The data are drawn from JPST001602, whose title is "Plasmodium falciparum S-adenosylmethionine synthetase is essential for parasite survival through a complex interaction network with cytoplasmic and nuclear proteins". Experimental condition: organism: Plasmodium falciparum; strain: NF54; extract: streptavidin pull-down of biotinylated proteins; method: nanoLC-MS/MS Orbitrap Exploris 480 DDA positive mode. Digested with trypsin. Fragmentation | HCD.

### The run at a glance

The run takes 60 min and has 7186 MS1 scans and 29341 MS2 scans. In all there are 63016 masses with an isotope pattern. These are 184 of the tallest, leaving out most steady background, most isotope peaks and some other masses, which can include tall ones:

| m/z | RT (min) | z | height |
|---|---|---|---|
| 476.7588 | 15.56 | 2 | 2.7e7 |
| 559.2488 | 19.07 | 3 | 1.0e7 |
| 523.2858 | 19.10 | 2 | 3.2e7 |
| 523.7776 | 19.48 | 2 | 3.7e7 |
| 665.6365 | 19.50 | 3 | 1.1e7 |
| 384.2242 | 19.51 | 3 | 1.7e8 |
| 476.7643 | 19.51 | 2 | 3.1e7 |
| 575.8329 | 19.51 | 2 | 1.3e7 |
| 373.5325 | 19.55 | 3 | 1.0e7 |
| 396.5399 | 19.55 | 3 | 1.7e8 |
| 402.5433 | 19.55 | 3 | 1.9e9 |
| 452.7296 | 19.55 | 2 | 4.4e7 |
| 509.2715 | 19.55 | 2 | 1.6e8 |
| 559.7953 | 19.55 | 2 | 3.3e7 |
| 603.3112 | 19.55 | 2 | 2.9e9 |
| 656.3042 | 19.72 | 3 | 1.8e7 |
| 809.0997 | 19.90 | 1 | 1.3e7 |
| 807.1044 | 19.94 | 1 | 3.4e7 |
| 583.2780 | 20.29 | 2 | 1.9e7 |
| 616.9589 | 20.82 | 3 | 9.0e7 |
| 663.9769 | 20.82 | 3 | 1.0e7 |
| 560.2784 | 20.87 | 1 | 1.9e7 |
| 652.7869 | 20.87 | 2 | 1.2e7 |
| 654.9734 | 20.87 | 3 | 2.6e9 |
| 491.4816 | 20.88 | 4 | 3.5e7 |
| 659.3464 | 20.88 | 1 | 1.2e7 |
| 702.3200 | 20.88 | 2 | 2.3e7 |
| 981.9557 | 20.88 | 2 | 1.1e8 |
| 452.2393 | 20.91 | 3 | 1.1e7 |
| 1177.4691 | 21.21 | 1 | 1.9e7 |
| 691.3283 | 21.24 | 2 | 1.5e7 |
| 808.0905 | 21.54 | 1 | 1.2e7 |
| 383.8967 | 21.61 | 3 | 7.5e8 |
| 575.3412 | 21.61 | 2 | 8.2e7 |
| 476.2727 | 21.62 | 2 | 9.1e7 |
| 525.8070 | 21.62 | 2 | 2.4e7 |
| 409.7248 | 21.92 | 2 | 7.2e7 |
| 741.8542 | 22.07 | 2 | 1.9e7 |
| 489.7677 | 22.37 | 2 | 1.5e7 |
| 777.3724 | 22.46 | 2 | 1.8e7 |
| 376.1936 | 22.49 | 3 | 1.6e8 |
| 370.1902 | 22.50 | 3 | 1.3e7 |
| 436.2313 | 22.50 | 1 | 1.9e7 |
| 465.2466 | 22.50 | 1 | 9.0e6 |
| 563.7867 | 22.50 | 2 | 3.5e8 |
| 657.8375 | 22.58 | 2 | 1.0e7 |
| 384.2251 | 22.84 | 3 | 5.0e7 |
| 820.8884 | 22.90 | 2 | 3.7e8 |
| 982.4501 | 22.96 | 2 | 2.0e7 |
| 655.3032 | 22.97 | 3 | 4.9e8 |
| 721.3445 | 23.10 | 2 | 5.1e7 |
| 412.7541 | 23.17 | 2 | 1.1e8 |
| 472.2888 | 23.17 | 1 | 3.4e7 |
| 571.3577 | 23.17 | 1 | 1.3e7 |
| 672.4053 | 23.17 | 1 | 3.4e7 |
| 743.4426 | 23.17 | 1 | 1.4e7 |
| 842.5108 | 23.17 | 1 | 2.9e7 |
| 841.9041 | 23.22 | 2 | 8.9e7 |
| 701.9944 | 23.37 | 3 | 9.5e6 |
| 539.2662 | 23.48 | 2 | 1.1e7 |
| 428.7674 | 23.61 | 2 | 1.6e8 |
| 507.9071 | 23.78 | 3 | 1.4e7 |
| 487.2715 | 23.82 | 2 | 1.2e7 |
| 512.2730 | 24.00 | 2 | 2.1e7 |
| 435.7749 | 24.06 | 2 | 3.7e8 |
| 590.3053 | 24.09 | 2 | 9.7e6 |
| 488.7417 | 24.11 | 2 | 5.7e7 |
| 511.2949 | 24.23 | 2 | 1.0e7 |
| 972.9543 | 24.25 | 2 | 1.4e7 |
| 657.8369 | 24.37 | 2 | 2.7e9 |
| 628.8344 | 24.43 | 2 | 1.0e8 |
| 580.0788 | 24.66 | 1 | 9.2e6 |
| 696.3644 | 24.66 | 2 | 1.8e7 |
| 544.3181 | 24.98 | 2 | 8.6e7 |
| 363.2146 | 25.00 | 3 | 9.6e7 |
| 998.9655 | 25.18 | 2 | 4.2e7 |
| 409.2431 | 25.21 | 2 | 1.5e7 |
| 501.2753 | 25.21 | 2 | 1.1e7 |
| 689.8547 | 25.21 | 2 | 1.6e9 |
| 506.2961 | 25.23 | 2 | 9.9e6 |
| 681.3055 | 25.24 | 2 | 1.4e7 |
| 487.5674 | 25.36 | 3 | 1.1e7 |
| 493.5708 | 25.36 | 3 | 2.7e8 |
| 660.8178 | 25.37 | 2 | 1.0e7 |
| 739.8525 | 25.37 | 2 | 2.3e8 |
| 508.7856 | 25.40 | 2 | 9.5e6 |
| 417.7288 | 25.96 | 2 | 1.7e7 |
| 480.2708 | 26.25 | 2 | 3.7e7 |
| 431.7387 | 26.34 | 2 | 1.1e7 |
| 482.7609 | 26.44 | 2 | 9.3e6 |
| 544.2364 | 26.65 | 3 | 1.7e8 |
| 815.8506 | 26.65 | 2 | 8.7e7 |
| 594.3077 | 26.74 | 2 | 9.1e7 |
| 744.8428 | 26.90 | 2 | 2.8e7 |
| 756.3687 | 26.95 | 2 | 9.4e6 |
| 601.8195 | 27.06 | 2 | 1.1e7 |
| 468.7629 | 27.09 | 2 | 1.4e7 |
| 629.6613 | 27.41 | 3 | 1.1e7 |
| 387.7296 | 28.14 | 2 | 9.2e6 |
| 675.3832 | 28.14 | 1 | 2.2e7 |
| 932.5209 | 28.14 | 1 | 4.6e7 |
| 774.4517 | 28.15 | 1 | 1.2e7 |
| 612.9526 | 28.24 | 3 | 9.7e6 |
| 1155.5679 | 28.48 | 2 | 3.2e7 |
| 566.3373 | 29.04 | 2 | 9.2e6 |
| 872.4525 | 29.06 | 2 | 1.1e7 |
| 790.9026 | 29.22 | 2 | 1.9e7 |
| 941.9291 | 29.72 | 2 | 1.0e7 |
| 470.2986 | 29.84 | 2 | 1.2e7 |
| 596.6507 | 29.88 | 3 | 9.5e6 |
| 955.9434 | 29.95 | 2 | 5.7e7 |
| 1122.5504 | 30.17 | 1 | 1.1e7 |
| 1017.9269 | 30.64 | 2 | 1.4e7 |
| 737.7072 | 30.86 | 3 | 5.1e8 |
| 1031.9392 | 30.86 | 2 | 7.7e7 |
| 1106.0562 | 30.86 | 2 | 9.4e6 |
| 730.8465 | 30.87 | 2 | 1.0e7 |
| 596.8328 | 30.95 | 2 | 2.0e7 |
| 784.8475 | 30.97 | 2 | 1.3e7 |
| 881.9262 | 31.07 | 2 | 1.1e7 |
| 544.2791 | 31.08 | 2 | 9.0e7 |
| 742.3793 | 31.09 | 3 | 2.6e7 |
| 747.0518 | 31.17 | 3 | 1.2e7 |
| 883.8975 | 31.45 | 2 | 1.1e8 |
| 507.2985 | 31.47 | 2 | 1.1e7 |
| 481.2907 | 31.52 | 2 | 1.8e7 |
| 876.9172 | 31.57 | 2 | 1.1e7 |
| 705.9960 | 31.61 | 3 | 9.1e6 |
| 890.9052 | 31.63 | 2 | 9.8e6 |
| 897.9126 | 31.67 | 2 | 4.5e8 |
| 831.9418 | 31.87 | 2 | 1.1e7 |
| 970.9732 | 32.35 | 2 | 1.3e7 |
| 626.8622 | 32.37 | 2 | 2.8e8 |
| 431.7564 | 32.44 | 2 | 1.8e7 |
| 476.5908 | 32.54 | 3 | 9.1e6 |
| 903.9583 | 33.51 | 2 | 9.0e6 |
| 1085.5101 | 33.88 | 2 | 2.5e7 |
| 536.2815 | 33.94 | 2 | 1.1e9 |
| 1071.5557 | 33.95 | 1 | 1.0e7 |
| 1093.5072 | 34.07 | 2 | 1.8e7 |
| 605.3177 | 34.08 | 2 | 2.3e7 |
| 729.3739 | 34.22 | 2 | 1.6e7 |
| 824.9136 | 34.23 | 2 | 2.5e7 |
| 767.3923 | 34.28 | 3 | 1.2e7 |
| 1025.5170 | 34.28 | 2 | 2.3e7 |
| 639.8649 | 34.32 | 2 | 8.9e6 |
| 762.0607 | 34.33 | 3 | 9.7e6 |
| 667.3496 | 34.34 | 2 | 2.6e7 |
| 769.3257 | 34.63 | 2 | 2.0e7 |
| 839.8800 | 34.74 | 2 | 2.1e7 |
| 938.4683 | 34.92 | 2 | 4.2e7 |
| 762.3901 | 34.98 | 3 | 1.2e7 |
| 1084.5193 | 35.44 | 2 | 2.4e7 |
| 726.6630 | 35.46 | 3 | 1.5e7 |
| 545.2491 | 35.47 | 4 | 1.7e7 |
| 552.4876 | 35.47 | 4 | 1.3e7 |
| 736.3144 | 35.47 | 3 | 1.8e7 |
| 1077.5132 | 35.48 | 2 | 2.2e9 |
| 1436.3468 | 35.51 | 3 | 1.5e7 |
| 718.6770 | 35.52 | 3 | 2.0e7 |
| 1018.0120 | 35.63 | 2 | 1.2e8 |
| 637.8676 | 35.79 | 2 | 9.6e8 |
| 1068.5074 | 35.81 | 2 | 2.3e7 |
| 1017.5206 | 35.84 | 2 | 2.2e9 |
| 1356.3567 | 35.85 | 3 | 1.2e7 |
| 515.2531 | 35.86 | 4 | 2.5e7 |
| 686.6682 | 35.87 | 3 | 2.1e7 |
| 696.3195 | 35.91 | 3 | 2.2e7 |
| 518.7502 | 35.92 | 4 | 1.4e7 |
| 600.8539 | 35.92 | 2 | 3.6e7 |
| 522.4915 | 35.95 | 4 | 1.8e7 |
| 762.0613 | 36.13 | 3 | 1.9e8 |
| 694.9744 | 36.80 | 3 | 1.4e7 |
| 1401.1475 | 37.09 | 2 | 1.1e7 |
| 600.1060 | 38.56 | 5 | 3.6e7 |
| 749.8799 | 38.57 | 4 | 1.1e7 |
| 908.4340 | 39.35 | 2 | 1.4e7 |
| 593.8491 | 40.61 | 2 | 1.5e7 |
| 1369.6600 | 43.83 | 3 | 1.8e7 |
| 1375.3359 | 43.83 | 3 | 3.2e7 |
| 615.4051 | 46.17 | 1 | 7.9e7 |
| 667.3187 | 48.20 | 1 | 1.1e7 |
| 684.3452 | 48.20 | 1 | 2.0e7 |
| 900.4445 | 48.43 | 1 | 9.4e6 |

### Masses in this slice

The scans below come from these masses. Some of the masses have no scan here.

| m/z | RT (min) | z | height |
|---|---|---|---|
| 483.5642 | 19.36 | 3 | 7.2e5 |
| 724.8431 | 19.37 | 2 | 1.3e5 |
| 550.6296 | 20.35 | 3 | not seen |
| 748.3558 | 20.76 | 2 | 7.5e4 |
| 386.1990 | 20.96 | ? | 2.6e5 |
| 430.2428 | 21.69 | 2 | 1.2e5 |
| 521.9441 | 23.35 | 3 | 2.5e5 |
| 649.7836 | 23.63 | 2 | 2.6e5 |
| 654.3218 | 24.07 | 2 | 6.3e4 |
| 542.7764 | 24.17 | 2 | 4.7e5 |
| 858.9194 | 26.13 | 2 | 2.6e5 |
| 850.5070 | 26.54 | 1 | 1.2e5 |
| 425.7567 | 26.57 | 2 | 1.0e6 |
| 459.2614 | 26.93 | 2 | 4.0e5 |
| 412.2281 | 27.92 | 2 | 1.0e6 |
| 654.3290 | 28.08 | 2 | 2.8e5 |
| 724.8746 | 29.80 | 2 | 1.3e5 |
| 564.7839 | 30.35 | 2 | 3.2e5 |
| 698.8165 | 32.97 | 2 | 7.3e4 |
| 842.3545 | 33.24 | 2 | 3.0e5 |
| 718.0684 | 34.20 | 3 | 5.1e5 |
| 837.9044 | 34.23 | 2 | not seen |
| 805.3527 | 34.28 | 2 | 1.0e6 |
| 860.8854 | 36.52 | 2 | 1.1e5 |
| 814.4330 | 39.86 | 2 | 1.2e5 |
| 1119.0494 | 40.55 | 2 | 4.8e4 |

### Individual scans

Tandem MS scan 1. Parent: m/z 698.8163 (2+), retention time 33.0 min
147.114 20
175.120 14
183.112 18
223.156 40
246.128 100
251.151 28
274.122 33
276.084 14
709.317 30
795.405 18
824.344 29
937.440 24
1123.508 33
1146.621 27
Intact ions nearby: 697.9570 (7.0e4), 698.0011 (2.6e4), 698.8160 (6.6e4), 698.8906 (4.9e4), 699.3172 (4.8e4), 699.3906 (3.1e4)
Proposed peptide: C[Carbamidomethyl]IWIDGFGGEDK
Est. probability: 0.90
Peak annotations: 246.128 a2, 274.122 b2, 1123.508 y10, 709.317 y7, 824.344 y8, 147.114 y1

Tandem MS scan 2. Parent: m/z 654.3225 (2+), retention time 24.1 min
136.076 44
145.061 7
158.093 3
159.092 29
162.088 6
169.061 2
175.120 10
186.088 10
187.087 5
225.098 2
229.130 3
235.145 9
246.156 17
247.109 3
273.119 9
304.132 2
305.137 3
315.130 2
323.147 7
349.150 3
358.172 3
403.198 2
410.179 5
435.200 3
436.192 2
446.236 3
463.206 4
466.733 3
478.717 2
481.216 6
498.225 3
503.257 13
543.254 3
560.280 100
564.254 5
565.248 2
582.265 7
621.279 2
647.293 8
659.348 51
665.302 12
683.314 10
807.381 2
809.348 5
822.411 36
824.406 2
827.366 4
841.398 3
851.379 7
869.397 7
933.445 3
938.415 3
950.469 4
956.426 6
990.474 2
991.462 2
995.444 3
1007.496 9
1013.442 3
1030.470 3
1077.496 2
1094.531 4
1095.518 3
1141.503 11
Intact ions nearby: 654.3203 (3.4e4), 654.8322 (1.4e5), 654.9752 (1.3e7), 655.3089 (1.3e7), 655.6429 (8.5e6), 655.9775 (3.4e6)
Proposed peptide: unidentified

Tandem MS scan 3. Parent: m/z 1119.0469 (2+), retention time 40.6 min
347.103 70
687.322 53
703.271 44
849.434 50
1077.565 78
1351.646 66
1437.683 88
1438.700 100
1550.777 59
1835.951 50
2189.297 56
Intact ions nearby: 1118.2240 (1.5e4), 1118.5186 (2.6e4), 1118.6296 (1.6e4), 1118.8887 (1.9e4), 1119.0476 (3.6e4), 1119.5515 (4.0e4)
Proposed peptide: GEC[Carbamidomethyl]INLISC[Carbamidomethyl]IVEDNSSSLVK
Est. probability: 0.60
Peak annotations: 1437.683 y13, 347.103 b3, 1550.777 y14, 849.434 y8

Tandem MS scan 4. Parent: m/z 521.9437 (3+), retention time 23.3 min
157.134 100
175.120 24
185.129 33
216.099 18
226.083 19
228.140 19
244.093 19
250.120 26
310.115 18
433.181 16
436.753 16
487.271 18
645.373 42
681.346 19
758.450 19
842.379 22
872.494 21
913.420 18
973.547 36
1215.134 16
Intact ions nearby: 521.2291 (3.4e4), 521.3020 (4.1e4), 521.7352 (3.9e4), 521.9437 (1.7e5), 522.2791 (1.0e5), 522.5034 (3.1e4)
Proposed peptide: ALENYTNINDIKR
Est. probability: 0.99
Peak annotations: 157.134 a2, 645.373 y5, 973.547 y8, 185.129 b2, 175.120 y1, 872.494 y7, 758.450 y6, 681.346 y11-H2O^2+, 244.093 internal EN, 226.083 internal EN-H2O, 216.099 internal TN, 487.271 y8^2+, 436.753 y7^2+

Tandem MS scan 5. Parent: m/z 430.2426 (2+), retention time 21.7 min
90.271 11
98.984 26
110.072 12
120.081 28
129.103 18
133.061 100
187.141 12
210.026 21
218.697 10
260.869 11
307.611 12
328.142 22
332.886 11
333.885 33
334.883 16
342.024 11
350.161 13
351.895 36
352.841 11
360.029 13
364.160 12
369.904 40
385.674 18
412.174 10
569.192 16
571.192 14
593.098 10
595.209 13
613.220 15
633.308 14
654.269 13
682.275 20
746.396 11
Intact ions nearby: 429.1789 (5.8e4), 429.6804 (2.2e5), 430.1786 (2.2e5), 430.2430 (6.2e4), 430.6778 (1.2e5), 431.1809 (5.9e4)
Proposed peptide: unassigned

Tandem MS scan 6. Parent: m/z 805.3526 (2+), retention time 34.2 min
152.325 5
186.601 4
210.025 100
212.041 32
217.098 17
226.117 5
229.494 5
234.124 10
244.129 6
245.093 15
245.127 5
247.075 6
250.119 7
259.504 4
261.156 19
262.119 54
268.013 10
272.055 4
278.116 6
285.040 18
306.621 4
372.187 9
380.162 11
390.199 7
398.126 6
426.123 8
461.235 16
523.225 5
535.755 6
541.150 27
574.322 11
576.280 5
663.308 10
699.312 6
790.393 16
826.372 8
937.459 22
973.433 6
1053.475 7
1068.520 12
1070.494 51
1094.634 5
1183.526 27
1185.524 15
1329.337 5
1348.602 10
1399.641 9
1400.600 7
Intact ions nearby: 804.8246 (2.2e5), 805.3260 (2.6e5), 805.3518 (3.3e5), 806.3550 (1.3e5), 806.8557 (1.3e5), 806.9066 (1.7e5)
Proposed peptide: FNYDPFYSNWEK
Est. probability: 0.98
Peak annotations: 262.119 b2, 1070.494 y8, 1185.524 y9, 245.093 b2-NH3, 234.124 a2, 1348.602 y10, 663.308 y5, 826.372 y6, 1053.475 y8-NH3, 535.755 y8^2+, 973.433 y7, 576.280 y4

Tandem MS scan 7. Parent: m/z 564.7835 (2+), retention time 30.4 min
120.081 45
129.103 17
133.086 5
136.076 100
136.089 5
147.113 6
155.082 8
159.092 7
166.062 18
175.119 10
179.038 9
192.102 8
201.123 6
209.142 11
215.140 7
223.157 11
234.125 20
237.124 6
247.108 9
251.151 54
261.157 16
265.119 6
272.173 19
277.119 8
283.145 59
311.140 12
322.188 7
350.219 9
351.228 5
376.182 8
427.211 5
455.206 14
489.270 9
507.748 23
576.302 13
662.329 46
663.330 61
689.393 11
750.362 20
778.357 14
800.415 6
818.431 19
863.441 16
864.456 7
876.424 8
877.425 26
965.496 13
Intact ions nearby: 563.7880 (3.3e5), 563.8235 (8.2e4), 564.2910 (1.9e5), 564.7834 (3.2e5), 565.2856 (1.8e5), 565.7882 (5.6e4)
Proposed peptide: YFELSLDNK
Est. probability: 0.99
Peak annotations: 136.076 Y immonium, 283.145 a2, 120.081 F immonium, 818.431 y7, 129.103 y1-H2O, 261.157 y2, 965.496 y8, 576.302 y5, 311.140 b2, 689.393 y6, 489.270 y4, 376.182 y3, 147.113 y1, 800.415 y7-H2O

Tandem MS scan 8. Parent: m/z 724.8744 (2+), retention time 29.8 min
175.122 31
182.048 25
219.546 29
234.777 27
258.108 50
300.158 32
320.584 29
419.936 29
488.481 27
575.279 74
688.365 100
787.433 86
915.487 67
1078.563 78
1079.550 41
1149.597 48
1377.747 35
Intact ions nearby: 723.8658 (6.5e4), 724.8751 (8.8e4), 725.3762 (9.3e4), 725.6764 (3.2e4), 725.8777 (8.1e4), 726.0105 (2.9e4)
Proposed peptide: IGEAYQVLGDVER
Est. probability: 0.99
Peak annotations: 688.365 y6, 787.433 y7, 1078.563 y9, 575.279 y5, 915.487 y8, 258.108 internal GEA, 1149.597 y10, 300.158 b3, 175.122 y1

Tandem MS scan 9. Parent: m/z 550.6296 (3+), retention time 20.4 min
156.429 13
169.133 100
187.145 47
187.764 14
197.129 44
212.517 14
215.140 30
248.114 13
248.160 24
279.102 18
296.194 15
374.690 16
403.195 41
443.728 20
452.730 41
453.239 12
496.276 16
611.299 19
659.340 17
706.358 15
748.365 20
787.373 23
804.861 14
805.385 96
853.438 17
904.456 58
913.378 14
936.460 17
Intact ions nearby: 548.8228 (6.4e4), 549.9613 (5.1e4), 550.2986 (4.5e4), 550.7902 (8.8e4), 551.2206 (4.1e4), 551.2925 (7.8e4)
Proposed peptide: no confident match

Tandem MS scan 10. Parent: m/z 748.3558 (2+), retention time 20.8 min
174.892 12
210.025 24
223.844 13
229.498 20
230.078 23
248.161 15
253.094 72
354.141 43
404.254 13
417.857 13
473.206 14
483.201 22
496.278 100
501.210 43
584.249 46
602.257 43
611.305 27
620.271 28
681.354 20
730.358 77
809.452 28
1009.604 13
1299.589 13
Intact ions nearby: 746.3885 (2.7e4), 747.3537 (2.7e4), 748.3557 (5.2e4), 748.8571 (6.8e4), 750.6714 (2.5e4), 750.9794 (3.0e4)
Proposed peptide: NDDDNIKYEITR
Est. probability: 0.90
Peak annotations: 602.257 b10-NH3^2+, 809.452 y6, 230.078 b2, 681.354 y5

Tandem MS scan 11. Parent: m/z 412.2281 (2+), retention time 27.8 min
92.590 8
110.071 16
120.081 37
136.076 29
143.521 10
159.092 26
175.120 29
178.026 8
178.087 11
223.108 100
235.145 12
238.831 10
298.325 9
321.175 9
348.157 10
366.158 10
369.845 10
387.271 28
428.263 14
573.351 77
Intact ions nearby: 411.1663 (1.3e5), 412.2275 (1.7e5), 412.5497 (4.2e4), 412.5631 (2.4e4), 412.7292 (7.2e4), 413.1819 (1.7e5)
Proposed peptide: no peptide assigned

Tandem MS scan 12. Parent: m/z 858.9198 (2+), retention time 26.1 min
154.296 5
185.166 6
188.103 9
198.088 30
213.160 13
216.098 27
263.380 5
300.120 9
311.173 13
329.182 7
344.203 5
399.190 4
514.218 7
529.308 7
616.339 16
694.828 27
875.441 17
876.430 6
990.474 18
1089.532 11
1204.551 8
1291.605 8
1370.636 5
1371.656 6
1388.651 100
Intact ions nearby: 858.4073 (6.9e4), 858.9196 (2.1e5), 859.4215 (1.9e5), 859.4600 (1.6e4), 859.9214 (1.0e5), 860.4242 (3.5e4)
Proposed peptide: NTIPSDVDC[Carbamidomethyl]VSPSGIR
Est. probability: 0.99
Peak annotations: 1388.651 y13, 198.088 b2-H2O, 694.828 y13^2+, 216.098 b2, 990.474 y9, 875.441 y8, 616.339 y6, 311.173 b3-H2O, 1089.532 y10, 300.120 internal PSD, 188.103 a2, 1291.605 y12, 1204.551 y11, 329.182 b3, 529.308 y5, 514.218 internal PSDVD, 1370.636 y13-H2O, 399.190 internal PSDV

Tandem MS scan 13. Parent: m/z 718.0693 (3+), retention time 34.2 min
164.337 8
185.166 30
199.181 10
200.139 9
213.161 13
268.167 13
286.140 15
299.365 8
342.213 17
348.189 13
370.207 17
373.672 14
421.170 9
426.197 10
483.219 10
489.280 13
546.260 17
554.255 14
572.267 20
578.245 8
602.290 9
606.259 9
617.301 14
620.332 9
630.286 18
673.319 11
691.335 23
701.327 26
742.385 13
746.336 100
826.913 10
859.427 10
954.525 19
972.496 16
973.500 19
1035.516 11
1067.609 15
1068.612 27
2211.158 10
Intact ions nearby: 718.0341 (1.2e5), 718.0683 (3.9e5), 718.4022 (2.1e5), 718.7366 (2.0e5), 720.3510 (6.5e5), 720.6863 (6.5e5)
Proposed peptide: VILADKAENLIIIPADDGSGK
Est. probability: 0.90
Peak annotations: 746.336 y8, 185.166 a2, 954.525 b9, 973.500 y10 isotope, 972.496 y10, 1067.609 b10, 373.672 y8^2+, 348.189 y4, 213.161 b2, 859.427 y9, 578.245 y6

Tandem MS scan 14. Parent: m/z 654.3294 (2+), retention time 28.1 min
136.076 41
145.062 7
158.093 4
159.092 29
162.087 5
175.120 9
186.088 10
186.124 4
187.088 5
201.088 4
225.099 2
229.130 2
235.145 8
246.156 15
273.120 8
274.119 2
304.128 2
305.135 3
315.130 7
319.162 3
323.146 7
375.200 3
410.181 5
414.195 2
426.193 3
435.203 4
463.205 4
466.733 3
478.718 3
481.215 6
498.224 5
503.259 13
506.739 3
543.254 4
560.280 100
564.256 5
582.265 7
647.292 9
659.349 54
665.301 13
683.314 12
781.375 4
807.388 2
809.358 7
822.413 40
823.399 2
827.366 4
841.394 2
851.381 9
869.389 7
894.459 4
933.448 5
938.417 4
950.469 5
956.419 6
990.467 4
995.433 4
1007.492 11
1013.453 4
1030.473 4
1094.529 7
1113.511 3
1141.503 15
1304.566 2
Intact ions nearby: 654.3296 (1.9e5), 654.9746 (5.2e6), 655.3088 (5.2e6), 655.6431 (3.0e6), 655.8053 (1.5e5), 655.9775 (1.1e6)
Proposed peptide: no reliable match

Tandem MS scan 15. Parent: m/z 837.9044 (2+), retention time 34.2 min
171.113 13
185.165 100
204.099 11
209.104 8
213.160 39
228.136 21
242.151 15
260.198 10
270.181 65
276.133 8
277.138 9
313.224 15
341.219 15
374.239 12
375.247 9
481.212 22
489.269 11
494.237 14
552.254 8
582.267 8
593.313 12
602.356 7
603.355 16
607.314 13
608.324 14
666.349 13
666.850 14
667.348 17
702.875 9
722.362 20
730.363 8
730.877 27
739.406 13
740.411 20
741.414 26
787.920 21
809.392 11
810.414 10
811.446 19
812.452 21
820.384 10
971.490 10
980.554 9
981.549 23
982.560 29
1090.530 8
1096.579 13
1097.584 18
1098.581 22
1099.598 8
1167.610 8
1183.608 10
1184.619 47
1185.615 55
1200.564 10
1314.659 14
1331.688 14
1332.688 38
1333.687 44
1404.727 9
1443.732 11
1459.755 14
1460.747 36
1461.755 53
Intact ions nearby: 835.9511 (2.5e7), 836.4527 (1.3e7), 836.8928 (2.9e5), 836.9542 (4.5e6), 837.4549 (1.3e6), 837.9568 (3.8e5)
Proposed peptide: not identified

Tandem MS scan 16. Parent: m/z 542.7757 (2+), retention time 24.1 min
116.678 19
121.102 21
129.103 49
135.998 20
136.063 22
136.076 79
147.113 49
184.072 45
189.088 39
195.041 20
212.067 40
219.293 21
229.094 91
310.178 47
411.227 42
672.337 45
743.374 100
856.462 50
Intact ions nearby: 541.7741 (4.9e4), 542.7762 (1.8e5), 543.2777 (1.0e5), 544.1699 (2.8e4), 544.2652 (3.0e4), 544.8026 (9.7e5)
Proposed peptide: NNLANFTYK
Est. probability: 0.99
Peak annotations: 743.374 y6, 229.094 b2, 136.076 Y immonium, 856.462 y7, 129.103 y1-H2O, 147.113 y1, 310.178 y2, 672.337 y5, 411.227 y3, 212.067 b2-NH3

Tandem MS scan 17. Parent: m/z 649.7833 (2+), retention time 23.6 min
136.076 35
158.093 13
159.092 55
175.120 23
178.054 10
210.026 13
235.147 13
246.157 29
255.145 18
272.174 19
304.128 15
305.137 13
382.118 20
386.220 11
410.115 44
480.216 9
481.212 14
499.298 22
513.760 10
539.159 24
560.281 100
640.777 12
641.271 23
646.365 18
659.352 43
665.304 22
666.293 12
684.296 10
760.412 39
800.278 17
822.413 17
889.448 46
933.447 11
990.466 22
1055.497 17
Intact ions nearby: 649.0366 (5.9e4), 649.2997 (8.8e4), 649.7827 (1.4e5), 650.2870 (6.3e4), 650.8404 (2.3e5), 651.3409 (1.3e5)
Proposed peptide: C[Pyro-carbamidomethyl]EHENFINPR
Est. probability: 0.75
Peak annotations: 889.448 y7, 410.115 b3, 760.412 y6, 539.159 b4, 641.271 parent-NH3^2+, 175.120 y1, 499.298 y4, 382.118 a3, 272.174 y2, 255.145 y2-NH3, 646.365 y5, 800.278 b6, 158.093 y1-NH3, 640.777 parent-H2O^2+, 386.220 y3, 513.760 y8^2+

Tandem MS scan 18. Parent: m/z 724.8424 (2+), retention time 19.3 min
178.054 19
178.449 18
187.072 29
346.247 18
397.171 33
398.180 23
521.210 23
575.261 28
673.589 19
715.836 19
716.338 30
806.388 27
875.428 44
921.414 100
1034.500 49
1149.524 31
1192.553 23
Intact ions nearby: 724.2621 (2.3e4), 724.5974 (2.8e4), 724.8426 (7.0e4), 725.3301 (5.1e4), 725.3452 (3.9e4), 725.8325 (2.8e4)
Proposed peptide: EGLDIDDSEEAKK
Est. probability: 0.99
Peak annotations: 921.414 y8, 1034.500 y9, 397.171 b4-H2O, 1149.524 y10, 716.338 parent-H2O^2+ isotope, 187.072 b2, 575.261 y10^2+, 806.388 y7, 715.836 parent-H2O^2+, 346.247 y3

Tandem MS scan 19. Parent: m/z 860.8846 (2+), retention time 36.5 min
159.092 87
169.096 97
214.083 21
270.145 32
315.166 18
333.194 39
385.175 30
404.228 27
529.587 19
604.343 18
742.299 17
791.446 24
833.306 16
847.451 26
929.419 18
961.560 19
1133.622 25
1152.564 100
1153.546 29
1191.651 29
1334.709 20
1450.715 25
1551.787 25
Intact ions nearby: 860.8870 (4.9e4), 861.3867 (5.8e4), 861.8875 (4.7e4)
Proposed peptide: unknown

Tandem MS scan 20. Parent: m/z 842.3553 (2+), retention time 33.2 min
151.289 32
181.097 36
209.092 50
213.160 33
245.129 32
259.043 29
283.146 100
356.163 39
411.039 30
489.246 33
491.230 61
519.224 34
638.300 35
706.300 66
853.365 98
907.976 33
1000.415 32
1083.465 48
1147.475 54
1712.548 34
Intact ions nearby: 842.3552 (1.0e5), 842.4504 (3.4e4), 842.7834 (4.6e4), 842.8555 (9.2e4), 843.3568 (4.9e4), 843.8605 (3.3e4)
Proposed peptide: EPFYFM[Oxidation]FGC[Carbamidomethyl]NNNK
Est. probability: 0.90
Peak annotations: 853.365 y7, 706.300 y6, 1147.475 y9, 209.092 b2-H2O, 356.163 b3-H2O, 519.224 b4-H2O, 489.246 y4, 245.129 internal PF, 1000.415 y8

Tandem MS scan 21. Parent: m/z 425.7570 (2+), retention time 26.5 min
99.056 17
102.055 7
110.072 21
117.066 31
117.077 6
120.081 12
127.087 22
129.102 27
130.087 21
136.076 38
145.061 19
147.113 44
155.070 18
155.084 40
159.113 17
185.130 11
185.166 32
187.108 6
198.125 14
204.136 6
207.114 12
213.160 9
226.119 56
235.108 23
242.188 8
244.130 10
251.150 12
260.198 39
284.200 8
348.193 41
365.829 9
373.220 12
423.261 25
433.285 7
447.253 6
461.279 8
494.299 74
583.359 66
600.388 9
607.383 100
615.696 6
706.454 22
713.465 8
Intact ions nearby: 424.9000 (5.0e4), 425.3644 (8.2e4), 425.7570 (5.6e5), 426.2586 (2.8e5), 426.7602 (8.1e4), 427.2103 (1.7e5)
Proposed peptide: GSVIAYIK
Est. probability: 0.99
Peak annotations: 607.383 y5, 494.299 y4, 226.119 b3-H2O, 147.113 y1, 348.193 internal IAY, 260.198 y2, 136.076 Y immonium, 185.166 internal VI-CO, 117.066 a2, 129.102 y1-H2O, 423.261 y3, 235.108 internal AY, 706.454 y6, 130.087 y1-NH3, 145.061 b2, 159.113 internal SV-CO, 207.114 internal AY-CO, 185.130 internal IA, 244.130 b3, 213.160 internal VI, 284.200 internal VIA, 461.279 internal IAYI, 242.188 y2-H2O, 187.108 internal SV

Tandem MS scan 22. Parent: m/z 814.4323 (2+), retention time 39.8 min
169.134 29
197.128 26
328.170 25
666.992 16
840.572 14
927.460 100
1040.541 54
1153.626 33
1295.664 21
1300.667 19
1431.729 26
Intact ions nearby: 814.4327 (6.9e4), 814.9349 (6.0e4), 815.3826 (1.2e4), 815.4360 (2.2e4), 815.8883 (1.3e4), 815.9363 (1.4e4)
Proposed peptide: PVMFLLPEVQSPDR
Est. probability: 0.90
Peak annotations: 927.460 y8, 1040.541 y9, 1153.626 y10, 169.134 a2, 197.128 b2, 1431.729 y12, 328.170 b3, 1300.667 y11

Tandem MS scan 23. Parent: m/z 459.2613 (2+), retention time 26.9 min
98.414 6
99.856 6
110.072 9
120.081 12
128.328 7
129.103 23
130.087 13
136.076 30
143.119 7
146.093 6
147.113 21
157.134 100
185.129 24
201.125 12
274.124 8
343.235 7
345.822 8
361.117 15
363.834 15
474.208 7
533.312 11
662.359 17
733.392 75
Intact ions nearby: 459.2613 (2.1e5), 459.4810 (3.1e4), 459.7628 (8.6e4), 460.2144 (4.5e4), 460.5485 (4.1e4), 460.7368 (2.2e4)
Proposed peptide: ALAEC[Carbamidomethyl]LLK
Est. probability: 0.99
Peak annotations: 157.134 a2, 733.392 y6, 185.129 b2, 129.103 y1-H2O, 147.113 y1, 662.359 y5, 361.117 internal AEC[Carbamidomethyl], 130.087 y1-NH3, 533.312 y4, 274.124 internal C[Carbamidomethyl]L

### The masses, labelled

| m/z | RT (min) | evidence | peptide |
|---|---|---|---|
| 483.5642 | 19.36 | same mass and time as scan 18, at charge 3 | EGLDIDDSEEAKK |
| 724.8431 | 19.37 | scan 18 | EGLDIDDSEEAKK |
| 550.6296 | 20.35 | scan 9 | no label |
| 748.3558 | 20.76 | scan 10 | NDDDNIKYEITR |
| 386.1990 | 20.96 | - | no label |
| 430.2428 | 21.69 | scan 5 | no label |
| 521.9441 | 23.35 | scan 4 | ALENYTNINDIKR |
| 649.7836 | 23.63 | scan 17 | C[Pyro-carbamidomethyl]EHENFINPR (uncertain) |
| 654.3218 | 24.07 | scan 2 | no label |
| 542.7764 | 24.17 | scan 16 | NNLANFTYK |
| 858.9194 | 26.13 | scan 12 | NTIPSDVDC[Carbamidomethyl]VSPSGIR |
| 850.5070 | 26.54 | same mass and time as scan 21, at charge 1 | GSVIAYIK |
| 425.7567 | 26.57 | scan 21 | GSVIAYIK |
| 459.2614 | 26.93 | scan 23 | ALAEC[Carbamidomethyl]LLK |
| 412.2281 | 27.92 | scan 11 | no label |
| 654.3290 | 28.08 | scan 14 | no label |
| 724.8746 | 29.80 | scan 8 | IGEAYQVLGDVER |
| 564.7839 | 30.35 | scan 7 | YFELSLDNK |
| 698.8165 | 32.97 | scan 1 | C[Carbamidomethyl]IWIDGFGGEDK |
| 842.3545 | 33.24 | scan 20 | EPFYFM[Oxidation]FGC[Carbamidomethyl]NNNK |
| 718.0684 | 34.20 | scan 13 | VILADKAENLIIIPADDGSGK |
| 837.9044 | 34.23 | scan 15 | no label |
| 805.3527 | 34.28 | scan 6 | FNYDPFYSNWEK |
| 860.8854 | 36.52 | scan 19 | no label |
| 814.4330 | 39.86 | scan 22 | PVMFLLPEVQSPDR |
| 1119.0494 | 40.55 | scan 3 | GEC[Carbamidomethyl]INLISC[Carbamidomethyl]IVEDNSSSLVK (uncertain) |